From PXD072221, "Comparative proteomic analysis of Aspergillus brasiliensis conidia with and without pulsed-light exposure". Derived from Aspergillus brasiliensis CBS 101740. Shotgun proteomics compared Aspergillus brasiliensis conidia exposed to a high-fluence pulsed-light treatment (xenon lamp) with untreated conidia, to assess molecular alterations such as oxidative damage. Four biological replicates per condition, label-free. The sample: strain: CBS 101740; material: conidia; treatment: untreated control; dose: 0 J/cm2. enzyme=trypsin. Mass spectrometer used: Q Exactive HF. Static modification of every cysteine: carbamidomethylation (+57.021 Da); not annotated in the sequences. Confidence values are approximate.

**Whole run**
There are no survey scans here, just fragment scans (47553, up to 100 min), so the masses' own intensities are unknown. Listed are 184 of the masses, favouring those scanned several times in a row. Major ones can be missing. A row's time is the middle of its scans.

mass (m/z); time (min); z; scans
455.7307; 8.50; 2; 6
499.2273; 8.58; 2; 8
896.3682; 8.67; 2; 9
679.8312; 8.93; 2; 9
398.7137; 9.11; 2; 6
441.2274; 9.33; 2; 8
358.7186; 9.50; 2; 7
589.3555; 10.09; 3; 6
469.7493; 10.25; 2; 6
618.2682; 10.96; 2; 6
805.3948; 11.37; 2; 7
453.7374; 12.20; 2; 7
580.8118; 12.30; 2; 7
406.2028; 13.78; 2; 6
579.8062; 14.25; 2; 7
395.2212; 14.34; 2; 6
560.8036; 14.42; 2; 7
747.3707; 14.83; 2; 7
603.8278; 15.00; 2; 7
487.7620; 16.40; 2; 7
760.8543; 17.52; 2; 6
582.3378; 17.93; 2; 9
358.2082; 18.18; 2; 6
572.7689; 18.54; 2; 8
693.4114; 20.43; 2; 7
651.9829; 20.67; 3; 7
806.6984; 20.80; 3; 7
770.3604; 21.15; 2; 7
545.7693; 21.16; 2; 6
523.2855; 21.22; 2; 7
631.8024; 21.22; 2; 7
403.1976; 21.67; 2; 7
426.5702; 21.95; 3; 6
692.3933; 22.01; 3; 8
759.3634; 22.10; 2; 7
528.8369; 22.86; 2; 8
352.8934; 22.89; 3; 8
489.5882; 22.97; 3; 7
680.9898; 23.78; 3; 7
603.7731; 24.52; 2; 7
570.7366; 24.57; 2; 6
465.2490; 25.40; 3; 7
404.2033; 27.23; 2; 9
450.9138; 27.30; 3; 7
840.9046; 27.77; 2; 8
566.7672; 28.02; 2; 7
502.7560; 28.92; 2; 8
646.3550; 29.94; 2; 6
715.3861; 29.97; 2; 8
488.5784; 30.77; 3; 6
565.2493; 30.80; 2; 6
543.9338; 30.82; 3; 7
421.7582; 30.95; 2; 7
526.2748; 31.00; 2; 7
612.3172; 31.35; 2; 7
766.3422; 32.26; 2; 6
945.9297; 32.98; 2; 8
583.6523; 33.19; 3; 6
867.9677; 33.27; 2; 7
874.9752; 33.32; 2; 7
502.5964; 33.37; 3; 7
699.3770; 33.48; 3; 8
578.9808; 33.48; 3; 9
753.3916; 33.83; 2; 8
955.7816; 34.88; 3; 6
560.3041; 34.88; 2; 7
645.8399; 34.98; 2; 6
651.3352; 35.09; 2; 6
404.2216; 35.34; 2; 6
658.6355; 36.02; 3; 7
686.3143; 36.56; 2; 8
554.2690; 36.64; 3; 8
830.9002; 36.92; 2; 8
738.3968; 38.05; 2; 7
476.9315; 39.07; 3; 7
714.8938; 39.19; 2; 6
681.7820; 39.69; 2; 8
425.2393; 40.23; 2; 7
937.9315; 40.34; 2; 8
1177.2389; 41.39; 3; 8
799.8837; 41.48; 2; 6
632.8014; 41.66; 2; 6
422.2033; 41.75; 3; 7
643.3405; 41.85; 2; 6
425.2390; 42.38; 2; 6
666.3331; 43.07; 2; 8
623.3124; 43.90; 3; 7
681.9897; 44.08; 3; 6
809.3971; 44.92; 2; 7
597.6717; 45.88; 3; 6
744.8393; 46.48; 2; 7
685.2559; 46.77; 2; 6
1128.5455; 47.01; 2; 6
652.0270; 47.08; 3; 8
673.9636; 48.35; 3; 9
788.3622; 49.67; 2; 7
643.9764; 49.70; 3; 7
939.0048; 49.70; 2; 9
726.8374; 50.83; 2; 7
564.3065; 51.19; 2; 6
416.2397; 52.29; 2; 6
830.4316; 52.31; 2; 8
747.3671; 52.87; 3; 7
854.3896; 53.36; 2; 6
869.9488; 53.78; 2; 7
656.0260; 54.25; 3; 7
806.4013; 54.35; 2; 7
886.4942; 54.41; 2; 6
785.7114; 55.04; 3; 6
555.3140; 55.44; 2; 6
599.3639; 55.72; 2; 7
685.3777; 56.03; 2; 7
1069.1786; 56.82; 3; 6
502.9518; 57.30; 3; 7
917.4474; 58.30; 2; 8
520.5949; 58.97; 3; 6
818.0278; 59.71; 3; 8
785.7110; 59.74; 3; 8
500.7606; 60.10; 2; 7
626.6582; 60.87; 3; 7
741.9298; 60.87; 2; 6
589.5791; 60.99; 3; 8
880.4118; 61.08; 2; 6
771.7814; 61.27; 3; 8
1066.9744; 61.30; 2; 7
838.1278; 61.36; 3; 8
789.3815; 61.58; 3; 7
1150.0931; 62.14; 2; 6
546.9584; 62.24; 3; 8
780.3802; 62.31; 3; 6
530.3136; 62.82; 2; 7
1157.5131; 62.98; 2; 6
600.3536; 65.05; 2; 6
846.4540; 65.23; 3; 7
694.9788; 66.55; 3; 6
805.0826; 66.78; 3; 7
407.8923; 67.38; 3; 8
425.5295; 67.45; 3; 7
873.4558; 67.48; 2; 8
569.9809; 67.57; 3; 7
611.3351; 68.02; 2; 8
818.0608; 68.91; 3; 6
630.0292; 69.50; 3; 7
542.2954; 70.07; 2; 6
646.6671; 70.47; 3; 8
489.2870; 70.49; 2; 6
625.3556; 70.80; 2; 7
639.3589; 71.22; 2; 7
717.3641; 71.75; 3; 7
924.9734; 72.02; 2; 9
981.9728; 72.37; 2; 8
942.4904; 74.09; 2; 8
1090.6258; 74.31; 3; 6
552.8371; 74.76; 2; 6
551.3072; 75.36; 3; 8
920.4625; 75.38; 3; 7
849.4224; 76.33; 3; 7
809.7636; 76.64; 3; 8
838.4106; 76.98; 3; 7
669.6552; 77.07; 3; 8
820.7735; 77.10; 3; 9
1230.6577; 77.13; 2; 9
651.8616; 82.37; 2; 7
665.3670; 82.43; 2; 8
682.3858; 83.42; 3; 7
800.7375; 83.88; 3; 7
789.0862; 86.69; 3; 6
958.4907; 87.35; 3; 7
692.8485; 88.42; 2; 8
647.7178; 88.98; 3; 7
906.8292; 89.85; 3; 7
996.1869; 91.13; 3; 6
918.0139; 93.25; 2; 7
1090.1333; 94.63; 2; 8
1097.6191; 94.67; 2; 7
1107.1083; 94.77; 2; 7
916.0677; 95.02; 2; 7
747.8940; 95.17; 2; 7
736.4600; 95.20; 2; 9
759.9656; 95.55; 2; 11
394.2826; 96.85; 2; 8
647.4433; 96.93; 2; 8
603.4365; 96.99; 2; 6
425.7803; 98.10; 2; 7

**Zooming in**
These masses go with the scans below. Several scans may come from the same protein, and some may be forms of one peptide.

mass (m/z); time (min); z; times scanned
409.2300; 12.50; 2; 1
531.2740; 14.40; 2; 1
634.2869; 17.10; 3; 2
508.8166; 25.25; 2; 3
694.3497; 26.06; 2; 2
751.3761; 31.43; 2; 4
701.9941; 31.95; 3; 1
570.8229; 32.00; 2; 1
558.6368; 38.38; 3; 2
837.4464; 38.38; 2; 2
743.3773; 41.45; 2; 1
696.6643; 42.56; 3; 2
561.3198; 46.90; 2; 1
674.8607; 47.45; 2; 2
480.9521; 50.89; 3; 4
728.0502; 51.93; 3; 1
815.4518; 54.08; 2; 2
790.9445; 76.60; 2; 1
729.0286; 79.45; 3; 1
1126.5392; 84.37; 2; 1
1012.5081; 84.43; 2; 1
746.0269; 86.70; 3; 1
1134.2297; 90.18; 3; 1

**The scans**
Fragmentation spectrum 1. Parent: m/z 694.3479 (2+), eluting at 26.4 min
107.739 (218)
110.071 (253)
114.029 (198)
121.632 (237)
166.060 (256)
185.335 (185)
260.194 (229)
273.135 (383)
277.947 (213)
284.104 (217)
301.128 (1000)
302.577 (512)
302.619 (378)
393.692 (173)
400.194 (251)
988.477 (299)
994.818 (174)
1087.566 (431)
Peak assignments:
- y2, 260.194
- y8, 988.477
- y9, 1087.566
- b2, 301.128
- b3, 400.194
- a2, 273.135
- imm H, 110.071
Proposed sequence: YHVDVQEEQLK [highly likely, 90%]

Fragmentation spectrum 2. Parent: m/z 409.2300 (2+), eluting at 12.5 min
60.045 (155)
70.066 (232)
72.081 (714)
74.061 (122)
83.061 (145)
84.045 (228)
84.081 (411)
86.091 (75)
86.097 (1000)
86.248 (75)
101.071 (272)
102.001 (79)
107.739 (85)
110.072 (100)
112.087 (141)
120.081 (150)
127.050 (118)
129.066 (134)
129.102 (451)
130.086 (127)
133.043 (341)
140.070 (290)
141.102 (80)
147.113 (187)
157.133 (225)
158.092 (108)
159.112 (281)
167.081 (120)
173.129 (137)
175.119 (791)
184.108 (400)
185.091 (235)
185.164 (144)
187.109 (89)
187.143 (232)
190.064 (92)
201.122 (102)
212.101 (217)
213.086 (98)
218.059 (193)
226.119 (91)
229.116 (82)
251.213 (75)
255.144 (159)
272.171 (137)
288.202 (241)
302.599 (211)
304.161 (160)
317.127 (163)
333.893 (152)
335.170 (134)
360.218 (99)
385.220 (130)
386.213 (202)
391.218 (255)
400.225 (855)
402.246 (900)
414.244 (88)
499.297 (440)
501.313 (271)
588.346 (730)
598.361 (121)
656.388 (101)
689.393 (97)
Peak assignments:
- y1, 175.119
- y2, 288.202
- y3, 402.246
- y4, 501.313
- y5, 588.346
- y6, 689.393
- y1-NH3, 158.092
- y3-NH3, 385.220
- b2-H2O, 212.101
- b2-NH3, 213.086
- a1, 101.071
- precursor-H2O(2+), 400.225
- internal SV-CO, 159.112
- internal SV, 187.109
- imm S, 60.045
- imm V, 72.081
- imm T, 74.061
- imm Q-NH3, 84.045
- imm L/I, 86.097
- imm R-NH3, 112.087
Proposed sequence: QTSVNLR [almost certain, 99%]

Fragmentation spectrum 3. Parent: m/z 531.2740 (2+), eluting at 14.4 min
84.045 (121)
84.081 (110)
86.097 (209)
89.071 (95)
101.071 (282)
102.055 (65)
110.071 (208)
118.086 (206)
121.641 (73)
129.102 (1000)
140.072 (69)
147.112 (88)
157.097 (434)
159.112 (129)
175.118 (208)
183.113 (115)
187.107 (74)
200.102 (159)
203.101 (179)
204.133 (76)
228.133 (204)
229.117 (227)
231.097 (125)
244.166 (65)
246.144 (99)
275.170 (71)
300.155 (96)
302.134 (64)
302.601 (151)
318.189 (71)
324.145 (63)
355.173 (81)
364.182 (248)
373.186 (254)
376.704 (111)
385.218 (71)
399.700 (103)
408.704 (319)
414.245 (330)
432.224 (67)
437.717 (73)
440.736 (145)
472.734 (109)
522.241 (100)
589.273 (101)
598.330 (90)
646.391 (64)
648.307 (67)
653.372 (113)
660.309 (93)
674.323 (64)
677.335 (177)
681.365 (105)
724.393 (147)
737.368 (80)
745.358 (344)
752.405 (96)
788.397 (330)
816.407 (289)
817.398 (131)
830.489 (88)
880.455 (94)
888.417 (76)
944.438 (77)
Peak assignments:
- y1, 118.086
- y2, 246.144
- y6, 648.307
- b2, 157.097
- b4, 414.245
- b6, 598.330
- b7, 745.358
- b7(2+), 373.186
- b8, 816.407
- b8(2+), 408.704
- b9(2+), 472.734
- y2-H2O, 228.133
- y2-NH3, 229.117
- y3-NH3, 300.155
- y8-NH3, 888.417
- b7-CH4SO, 681.365
- b7-H2O(2+), 364.182
- b8-CH4SO, 752.405
- b8-H2O(2+), 399.700
- b9-CH4SO, 880.455
- a2, 129.102
- internal AQ, 200.102
- imm Q-NH3, 84.045
- imm Q, 101.071
Proposed sequence: GVTRPSM(+15.99)AQV [almost certain, 99%]

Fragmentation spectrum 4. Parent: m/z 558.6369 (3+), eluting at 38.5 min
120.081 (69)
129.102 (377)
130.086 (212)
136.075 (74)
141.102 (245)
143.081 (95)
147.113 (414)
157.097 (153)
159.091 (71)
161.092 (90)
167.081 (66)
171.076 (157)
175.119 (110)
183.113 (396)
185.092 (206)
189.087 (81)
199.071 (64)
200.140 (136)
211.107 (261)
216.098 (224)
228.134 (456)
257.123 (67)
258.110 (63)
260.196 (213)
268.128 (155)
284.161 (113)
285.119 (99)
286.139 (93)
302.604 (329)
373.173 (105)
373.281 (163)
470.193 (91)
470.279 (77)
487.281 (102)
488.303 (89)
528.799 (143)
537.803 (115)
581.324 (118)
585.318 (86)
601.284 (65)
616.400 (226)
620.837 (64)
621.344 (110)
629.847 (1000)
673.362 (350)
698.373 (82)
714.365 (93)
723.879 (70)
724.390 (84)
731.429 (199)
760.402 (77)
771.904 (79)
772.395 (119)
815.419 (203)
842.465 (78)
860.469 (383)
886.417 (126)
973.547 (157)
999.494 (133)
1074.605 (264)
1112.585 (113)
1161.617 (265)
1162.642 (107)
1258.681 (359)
Peak assignments:
- y1, 147.113
- y2, 260.196
- y3, 373.281
- y4, 488.303
- y5, 616.400
- y6, 731.429
- y7, 860.469
- y8, 973.547
- y8(2+), 487.281
- y9, 1074.605
- y9(2+), 537.803
- y10(2+), 581.324
- y11, 1258.681
- y11(2+), 629.847
- y12(2+), 673.362
- y13(2+), 723.879
- b2, 228.134
- y1-H2O, 129.102
- y1-NH3, 130.086
- y7-H2O, 842.465
- y9-H2O(2+), 528.799
- y11-H2O(2+), 620.837
- y14-H2O(2+), 771.904
- y14-NH3(2+), 772.395
- b2-NH3, 211.107
- a2, 200.140
- internal SP-CO, 157.097
- internal TS-CO, 161.092
- internal SP-H2O, 167.081
- internal TS-H2O, 171.076
- internal SP, 185.092
- internal TS, 189.087
- internal NT, 216.098
- internal TSP-H2O, 268.128
- internal TSP, 286.139
- internal EDK, 373.173
Proposed sequence: LNTSPSTIEDKDILK [almost certain, 99%]

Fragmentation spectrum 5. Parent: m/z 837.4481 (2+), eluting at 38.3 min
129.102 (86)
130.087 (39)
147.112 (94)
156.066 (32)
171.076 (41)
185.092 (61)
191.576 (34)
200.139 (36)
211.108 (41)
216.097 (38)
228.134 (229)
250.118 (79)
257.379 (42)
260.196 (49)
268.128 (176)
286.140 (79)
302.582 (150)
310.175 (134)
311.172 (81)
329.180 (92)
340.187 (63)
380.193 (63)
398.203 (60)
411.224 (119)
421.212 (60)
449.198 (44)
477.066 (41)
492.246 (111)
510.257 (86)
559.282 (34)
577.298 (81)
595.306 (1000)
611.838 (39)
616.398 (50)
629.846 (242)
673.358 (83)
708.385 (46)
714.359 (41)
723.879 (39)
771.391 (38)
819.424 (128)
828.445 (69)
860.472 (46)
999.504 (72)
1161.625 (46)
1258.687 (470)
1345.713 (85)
The same neutral mass as scan 4, at another charge and at about the same time. Recurring here: scan 4's y1, y2, y5, y7, y11, y11(2+), y12(2+) and y13(2+).
Peak assignments:
- y1, 147.112
- y2, 260.196
- y5, 616.398
- y7, 860.472
- y10, 1161.625
- y11, 1258.687
- y11(2+), 629.846
- y12, 1345.713
- y12(2+), 673.358
- y13(2+), 723.879
- b2, 228.134
- b3, 329.180
- y1-H2O, 129.102
- y1-NH3, 130.087
- b2-NH3, 211.108
- b3-H2O, 311.172
- b4-H2O, 398.203
- a2, 200.139
- precursor-H2O(2+), 828.445
- internal TSP-H2O, 268.128
- internal TSP, 286.140
Proposed sequence: LNTSPSTIEDKDILK [almost certain, 99%]

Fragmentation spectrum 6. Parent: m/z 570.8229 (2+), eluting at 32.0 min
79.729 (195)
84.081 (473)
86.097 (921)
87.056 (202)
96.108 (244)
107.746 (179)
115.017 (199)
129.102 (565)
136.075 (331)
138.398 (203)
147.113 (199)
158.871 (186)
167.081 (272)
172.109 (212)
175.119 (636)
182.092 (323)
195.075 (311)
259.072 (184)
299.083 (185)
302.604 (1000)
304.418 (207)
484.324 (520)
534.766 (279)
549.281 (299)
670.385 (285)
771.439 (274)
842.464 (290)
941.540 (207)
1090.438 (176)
Peak assignments:
- y1, 175.119
- y4, 484.324
- y6, 670.385
- y7, 771.439
- y8, 842.464
- y9, 941.540
- b2-H2O, 182.092
- a2, 172.109
- imm L/I, 86.097
Proposed sequence: QAVATADVPIR [almost certain, 99%]

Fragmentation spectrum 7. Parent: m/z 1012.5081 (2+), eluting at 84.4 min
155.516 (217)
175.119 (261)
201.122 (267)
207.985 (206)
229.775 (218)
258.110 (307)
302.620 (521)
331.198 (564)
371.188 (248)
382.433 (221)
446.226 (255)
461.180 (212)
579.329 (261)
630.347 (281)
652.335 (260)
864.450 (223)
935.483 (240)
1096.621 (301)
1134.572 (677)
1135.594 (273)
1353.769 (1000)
Peak assignments:
- y3, 331.198
- y4, 446.226
- y6, 630.347
- y8, 864.450
- y9, 935.483
- y11, 1134.572
- b3, 258.110
- b4, 371.188
Proposed sequence: EAGLYDQIAQAYAALDPSK [highly likely, 90%]

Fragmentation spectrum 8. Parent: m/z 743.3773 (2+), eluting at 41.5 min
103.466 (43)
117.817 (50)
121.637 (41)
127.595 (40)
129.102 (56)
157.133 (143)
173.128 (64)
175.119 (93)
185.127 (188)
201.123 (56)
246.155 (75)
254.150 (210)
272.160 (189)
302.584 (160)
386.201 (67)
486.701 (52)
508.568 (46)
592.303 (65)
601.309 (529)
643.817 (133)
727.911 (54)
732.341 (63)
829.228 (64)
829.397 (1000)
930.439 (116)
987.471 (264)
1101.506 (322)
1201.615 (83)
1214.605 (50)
Peak assignments:
- y1, 175.119
- y5, 601.309
- y6, 732.341
- y7, 829.397
- y8, 930.439
- y9, 987.471
- y10, 1101.506
- y11, 1214.605
- b2, 185.127
- b3, 272.160
- b3-H2O, 254.150
- a2, 157.133
- internal LS-CO, 173.128
- internal LS, 201.123
- internal LNGT, 386.201
Proposed sequence: ALSLNGTPMPNTNR [almost certain, 99%]

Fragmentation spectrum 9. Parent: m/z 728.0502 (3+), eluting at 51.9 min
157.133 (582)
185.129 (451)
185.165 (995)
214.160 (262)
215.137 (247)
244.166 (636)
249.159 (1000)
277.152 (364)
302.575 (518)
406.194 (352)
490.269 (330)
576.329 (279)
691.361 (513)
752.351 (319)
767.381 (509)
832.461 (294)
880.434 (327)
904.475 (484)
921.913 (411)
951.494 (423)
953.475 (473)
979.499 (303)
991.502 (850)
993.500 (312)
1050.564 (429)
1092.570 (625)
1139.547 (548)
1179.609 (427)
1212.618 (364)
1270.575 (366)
Peak assignments:
- y6, 576.329
- y7, 691.361
- y10, 904.475
- y11, 991.502
- b7, 752.351
- b11, 1092.570
- a2, 185.165
Proposed sequence: LVGETDHVLGAVSGGVDSTVAAK [highly likely, 90%]

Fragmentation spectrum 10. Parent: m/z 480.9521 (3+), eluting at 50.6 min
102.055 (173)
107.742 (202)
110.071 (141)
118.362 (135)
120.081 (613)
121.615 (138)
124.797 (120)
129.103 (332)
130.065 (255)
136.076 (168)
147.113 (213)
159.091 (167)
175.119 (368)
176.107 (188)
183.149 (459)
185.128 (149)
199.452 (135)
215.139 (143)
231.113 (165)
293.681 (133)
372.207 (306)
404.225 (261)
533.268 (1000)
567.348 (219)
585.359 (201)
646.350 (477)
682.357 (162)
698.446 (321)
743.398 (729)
Peak assignments:
- y1, 175.119
- y3, 404.225
- y4, 533.268
- y5, 646.350
- y6, 743.398
- y6(2+), 372.207
- b5, 585.359
- b6, 698.446
- b5-H2O, 567.348
- internal IT, 215.139
- imm E, 102.055
Proposed sequence: KIEITLPIETQR [almost certain, 99%]

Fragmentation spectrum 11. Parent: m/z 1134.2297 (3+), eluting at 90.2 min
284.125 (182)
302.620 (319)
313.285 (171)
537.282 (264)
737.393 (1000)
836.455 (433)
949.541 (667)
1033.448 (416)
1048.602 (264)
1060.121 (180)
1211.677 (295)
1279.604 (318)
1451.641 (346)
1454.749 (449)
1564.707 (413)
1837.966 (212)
Peak assignments:
- y4, 537.282
- y6, 737.393
- y7, 836.455
- y8, 949.541
- y9, 1048.602
- y10, 1211.677
- y12, 1454.749
- b9, 1033.448
- b11, 1279.604
- b13, 1451.641
- b14, 1564.707
- internal GPE, 284.125
Proposed sequence: DDRGPEYSIFVGDLGPEVNEYVLVSLFQSR [highly likely, 90%]

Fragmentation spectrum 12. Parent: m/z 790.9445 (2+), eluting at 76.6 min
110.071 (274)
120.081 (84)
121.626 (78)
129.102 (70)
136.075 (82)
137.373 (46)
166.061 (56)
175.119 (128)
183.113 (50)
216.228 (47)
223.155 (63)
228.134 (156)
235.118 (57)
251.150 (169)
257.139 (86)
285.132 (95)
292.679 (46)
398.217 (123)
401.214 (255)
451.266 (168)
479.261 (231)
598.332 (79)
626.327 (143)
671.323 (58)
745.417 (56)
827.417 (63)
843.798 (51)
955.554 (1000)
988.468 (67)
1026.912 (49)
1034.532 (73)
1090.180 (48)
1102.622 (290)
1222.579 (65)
Peak assignments:
- y1, 175.119
- y7, 745.417
- y9, 955.554
- y10, 1102.622
- b4, 479.261
- b5, 626.327
- a4, 451.266
- a5, 598.332
- internal LH-CO, 223.155
- internal LH, 251.150
- internal HF-CO, 257.139
- internal HF, 285.132
- internal LHF, 398.217
- imm H, 110.071
- imm F, 120.081
Proposed sequence: IDLHFPLGLEVTAR [highly likely, 90%]

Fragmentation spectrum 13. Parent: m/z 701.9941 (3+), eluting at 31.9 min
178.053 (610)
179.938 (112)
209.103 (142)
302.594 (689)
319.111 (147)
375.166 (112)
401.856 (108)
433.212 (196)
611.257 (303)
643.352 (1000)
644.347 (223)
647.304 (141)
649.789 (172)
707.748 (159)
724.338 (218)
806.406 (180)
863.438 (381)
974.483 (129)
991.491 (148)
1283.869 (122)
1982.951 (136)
Peak assignments:
- y4, 433.212
- y6, 643.352
- y7, 806.406
- y8, 863.438
- y9, 991.491
- b2, 209.103
- b6, 611.257
- b7, 724.338
- b12(2+), 649.789
- y9-NH3, 974.483
Proposed sequence: HAAEMAINQM(+15.99)QGYPIGNSR [highly likely, 90%]

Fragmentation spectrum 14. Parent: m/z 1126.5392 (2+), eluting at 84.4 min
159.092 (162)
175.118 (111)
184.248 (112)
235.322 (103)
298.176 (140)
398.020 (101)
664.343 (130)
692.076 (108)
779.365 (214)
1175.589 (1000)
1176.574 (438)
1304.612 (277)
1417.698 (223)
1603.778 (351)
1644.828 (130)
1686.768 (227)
Peak assignments:
- y1, 175.118
- y5, 664.343
- y6, 779.365
- y9, 1175.589
- y10, 1304.612
- y11, 1417.698
- y13, 1603.778
- b3-H2O, 298.176
- imm W, 159.092
Proposed sequence: TTLWM(+15.99)GELEPWIDENFVR [highly likely, 90%]

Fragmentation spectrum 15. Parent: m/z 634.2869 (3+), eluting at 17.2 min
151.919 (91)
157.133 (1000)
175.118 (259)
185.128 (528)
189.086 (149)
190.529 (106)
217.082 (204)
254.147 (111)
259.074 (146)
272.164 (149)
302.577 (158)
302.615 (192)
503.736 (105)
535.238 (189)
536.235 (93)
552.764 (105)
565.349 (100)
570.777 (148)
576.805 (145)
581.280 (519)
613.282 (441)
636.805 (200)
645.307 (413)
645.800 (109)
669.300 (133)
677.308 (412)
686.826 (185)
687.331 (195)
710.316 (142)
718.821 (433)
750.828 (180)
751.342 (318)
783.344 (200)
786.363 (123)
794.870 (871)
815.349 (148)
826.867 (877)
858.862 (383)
Peak assignments:
- y1, 175.118
- y8(2+), 535.238
- y10(2+), 613.282
- y11(2+), 677.308
- y12(2+), 750.828
- y13(2+), 815.349
- y14(2+), 858.862
- b2, 185.128
- b3, 272.164
- y10-CH4SO(2+), 581.280
- y11-CH4SO(2+), 645.307
- y14-CH4SO(2+), 826.867
- b3-H2O, 254.147
- a2, 157.133
Proposed sequence: ALSEM(+15.99)QGVYCGNRPM(+15.99)R [highly likely, 90%]

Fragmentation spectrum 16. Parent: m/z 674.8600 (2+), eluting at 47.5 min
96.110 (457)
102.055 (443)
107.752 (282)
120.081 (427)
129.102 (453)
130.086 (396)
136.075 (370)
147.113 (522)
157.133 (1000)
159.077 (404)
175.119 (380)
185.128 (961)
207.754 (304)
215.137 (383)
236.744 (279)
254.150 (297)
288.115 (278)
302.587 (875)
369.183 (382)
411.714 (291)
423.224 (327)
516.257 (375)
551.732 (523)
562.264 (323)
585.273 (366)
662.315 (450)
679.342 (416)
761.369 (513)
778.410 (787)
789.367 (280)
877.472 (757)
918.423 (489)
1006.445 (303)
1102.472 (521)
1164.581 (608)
Peak assignments:
- y1, 147.113
- y3, 423.224
- y5, 679.342
- y6, 778.410
- y7, 877.472
- y10, 1164.581
- b2, 185.128
- y1-H2O, 129.102
- y1-NH3, 130.086
- y5-NH3, 662.315
- b3-H2O, 254.150
- a2, 157.133
- internal AS, 159.077
- imm E, 102.055
- imm F, 120.081
Proposed sequence: LASAEVVQQFEK [almost certain, 99%]

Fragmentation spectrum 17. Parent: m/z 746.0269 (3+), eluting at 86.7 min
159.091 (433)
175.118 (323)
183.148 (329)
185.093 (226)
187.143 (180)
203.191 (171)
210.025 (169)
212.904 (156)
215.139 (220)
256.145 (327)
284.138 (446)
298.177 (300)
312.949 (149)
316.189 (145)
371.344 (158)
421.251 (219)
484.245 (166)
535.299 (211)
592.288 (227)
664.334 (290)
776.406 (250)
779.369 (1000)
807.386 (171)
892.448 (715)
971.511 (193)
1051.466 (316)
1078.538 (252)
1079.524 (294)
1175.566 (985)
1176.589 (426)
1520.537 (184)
Relative to scan 14, the neutral mass is about 16.00 Da lighter. The peaks in common include that scan's y1, y5, y6 and y9.
Peak assignments:
- y1, 175.118
- y3, 421.251
- y4, 535.299
- y5, 664.334
- y6, 779.369
- y7, 892.448
- y8, 1078.538
- y9, 1175.566
- b3, 316.189
- b2-H2O, 185.093
- b3-H2O, 298.177
- internal TL-CO, 187.143
- internal TL, 215.139
- internal PW-CO, 256.145
- internal PW, 284.138
- imm W, 159.091
Proposed sequence: TTLWMGELEPWIDENFVR [almost certain, 99%]

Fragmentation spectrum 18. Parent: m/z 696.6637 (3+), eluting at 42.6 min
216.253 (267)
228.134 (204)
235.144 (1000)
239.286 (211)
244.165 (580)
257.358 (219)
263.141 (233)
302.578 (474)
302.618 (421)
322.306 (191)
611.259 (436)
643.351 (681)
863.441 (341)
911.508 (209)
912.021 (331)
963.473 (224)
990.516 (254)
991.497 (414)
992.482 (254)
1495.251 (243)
Against scan 13, this peptide measures about 15.99 Da lighter. The peaks in common include scan 13's b6, y6, y8 and y9.
Peak assignments:
- y6, 643.351
- y8, 863.441
- y9, 991.497
- b6, 611.259
Proposed sequence: HAAEMAINQMQGYPIGNSR [about even, 60%]

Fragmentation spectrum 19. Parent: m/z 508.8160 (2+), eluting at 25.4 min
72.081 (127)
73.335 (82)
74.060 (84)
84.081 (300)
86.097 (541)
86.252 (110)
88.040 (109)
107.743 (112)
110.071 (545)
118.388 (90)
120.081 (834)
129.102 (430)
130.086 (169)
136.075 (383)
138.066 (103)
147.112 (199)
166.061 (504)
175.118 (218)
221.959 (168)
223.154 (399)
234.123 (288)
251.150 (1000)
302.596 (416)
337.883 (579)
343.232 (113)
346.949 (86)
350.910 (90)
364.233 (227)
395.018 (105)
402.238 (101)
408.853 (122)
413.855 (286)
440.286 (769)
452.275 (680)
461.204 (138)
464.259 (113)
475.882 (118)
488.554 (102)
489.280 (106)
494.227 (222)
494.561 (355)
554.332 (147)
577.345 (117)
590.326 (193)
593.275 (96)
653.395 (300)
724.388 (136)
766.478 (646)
Peak assignments:
- y1, 147.112
- y3, 343.232
- y4, 440.286
- y5, 554.332
- y6, 653.395
- y7, 766.478
- y8(2+), 452.275
- b2, 251.150
- b3, 364.233
- b5, 577.345
- y1-H2O, 129.102
- y1-NH3, 130.086
- a2, 223.154
- internal HLVN, 464.259
- imm V, 72.081
- imm K-NH3, 84.081
- imm L/I, 86.097
- imm H, 110.071
Proposed sequence: LHLVNPPVK [almost certain, 99%]

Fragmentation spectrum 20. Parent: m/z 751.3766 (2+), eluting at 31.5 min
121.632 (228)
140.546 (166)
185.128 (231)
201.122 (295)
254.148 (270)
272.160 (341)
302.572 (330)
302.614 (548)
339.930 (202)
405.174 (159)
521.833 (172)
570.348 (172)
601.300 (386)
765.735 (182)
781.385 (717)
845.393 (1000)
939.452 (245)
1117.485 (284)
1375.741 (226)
Against scan 8, this peptide measures about 16.00 Da heavier. The peaks in common include that scan's b2, b3 and y5. Shifted by that mass: scan 8's y7 to 845.393, y10 to 1117.485.
Peak assignments:
- y5, 601.300
- y7, 845.393
- y10, 1117.485
- b2, 185.128
- b3, 272.160
- b3-H2O, 254.148
- internal LS, 201.122
Proposed sequence: ALSLNGTPM(+15.99)PNTNR [highly likely, 90%]

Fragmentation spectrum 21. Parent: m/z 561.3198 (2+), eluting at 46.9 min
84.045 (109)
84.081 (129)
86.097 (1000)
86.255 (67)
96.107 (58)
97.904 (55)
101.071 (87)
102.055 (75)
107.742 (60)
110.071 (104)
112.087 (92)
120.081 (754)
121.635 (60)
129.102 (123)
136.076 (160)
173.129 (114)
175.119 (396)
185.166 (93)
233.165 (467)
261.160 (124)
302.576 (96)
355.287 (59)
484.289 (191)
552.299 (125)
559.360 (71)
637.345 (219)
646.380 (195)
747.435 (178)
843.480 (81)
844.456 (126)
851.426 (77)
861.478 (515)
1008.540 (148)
Peak assignments:
- y1, 175.119
- y5, 559.360
- y6, 646.380
- y7, 747.435
- y8, 861.478
- y9, 1008.540
- b2, 261.160
- y8-H2O, 843.480
- y8-NH3, 844.456
- a2, 233.165
- imm L/I, 86.097
- imm R-NH3, 112.087
- imm F, 120.081
Proposed sequence: IFNTSGTLLR [almost certain, 99%]

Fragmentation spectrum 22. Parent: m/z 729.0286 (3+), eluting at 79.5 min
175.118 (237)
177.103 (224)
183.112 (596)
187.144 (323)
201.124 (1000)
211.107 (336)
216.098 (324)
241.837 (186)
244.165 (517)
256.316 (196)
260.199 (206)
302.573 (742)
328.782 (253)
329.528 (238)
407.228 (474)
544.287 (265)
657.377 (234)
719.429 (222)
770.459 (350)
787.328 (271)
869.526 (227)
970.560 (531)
Peak assignments:
- y2, 244.165
- y3, 407.228
- y4, 544.287
- y5, 657.377
- y6, 770.459
- y7, 869.526
- y8, 970.560
- b2-H2O, 211.107
- a2, 201.124
- internal NT, 216.098
Proposed sequence: EVNTSGFEDSFTVLLHYPK selected as M+2 [highly likely, 90%]

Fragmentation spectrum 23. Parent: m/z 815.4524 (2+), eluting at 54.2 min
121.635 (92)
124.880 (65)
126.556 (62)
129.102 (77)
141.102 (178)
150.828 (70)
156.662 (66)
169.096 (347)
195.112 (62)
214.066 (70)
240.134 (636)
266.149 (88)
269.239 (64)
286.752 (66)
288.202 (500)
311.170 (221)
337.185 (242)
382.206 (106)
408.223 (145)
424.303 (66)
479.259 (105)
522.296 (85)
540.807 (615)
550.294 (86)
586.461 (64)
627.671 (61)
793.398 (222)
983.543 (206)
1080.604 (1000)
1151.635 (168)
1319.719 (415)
Peak assignments:
- y2, 288.202
- y9, 983.543
- y10, 1080.604
- y10(2+), 540.807
- y11, 1151.635
- y13, 1319.719
- b3, 240.134
- b4, 311.170
- b5, 408.223
- b6, 479.259
- b7, 550.294
- internal AP-CO, 141.102
- internal AP, 169.096
- internal PP, 195.112
- internal PAP, 266.149
- internal APAP, 337.185
Proposed sequence: AAPAPAAPPSPSVIDLR [highly likely, 90%]

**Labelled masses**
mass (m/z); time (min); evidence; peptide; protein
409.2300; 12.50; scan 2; QTSVNLR; MARVEL domain-containing protein (A0A1L9U8J0)
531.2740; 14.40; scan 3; GVTRPSM(+15.99)AQV; MARVEL domain-containing protein (A0A1L9U8J0)
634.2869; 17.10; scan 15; ALSEM(+15.99)QGVYCGNRPM(+15.99)R; RRM domain-containing protein (A0A1L9U4K3)
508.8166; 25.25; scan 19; LHLVNPPVK; DUF6699 domain-containing protein (A0A1L9UR25)
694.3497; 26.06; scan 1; YHVDVQEEQLK; Gfo/Idh/MocA-like oxidoreductase N-terminal domain-containing protein (A0A1L9UAE0)
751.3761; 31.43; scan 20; ALSLNGTPM(+15.99)PNTNR; RRM domain-containing protein (A0A1L9U4K3)
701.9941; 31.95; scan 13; HAAEMAINQM(+15.99)QGYPIGNSR; RRM domain-containing protein (A0A1L9U4K3)
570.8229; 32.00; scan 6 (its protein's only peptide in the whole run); QAVATADVPIR; TPR domain protein (A0A1L9U9Z0) (rests on one peptide)
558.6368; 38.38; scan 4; LNTSPSTIEDKDILK; DUF6699 domain-containing protein (A0A1L9UR25)
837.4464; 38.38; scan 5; LNTSPSTIEDKDILK; DUF6699 domain-containing protein (A0A1L9UR25)
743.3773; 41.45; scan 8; ALSLNGTPMPNTNR; RRM domain-containing protein (A0A1L9U4K3)
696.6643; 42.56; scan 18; HAAEMAINQMQGYPIGNSR (uncertain); RRM domain-containing protein (A0A1L9U4K3), if the peptide is right
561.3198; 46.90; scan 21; IFNTSGTLLR; PUL domain-containing protein (A0A1L9U8E3)
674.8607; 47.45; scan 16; LASAEVVQQFEK; PUL domain-containing protein (A0A1L9U8E3)
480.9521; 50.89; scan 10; KIEITLPIETQR; DUF6699 domain-containing protein (A0A1L9UR25)
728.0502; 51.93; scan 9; LVGETDHVLGAVSGGVDSTVAAK; GMP synthase [glutamine-hydrolyzing] (A0A1L9UUL8)
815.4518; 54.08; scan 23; AAPAPAAPPSPSVIDLR; tRNA-binding domain-containing protein (A0A1L9U5C9)
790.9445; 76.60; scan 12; IDLHFPLGLEVTAR; DUF6699 domain-containing protein (A0A1L9UR25)
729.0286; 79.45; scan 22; EVNTSGFEDSFTVLLHYPK selected as M+2; Gfo/Idh/MocA-like oxidoreductase N-terminal domain-containing protein (A0A1L9UAE0)
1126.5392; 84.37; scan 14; TTLWM(+15.99)GELEPWIDENFVR; RRM domain-containing protein (A0A1L9U4K3)
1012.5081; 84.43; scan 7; EAGLYDQIAQAYAALDPSK; GMP synthase [glutamine-hydrolyzing] (A0A1L9UUL8)
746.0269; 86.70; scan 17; TTLWMGELEPWIDENFVR; RRM domain-containing protein (A0A1L9U4K3)
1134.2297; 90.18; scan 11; DDRGPEYSIFVGDLGPEVNEYVLVSLFQSR; RRM domain-containing protein (A0A1L9U4K3)

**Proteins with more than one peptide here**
- Scans 1 and 22: 2 peptides of Gfo/Idh/MocA-like oxidoreductase N-terminal domain-containing protein (ASPBRDRAFT_57958, A0A1L9UAE0). These scans cover residues 212-230 and 262-272 of its 360 residues.
- Scans 2 and 3: 2 peptides of MARVEL domain-containing protein (ASPBRDRAFT_33788, A0A1L9U8J0). These scans cover residues 152-158 and 166-175 of its 175 residues.
- Scans 4, 5, 10, 12 and 19: 4 peptides of DUF6699 domain-containing protein (ASPBRDRAFT_122521, A0A1L9UR25). These scans cover residues 50-61, 66-89 and 91-104 of its 174 residues.
- Scans 7 and 9: 2 peptides of GMP synthase [glutamine-hydrolyzing] (ASPBRDRAFT_116373, A0A1L9UUL8). These scans cover residues 226-248 and 451-469 of its 539 residues.
- Scans 8, 11, 13, 14, 15, 17 and 20: 5 peptides of RRM domain-containing protein (ASPBRDRAFT_137633, A0A1L9U4K3). These scans cover residues 66-83, 124-137, 155-184, 219-234 and 334-352 of its 403 residues. Scan 18 may belong here too.
- Scans 16 and 21: 2 peptides of PUL domain-containing protein (ASPBRDRAFT_134434, A0A1L9U8E3). These scans cover residues 176-185 and 309-320 of its 782 residues.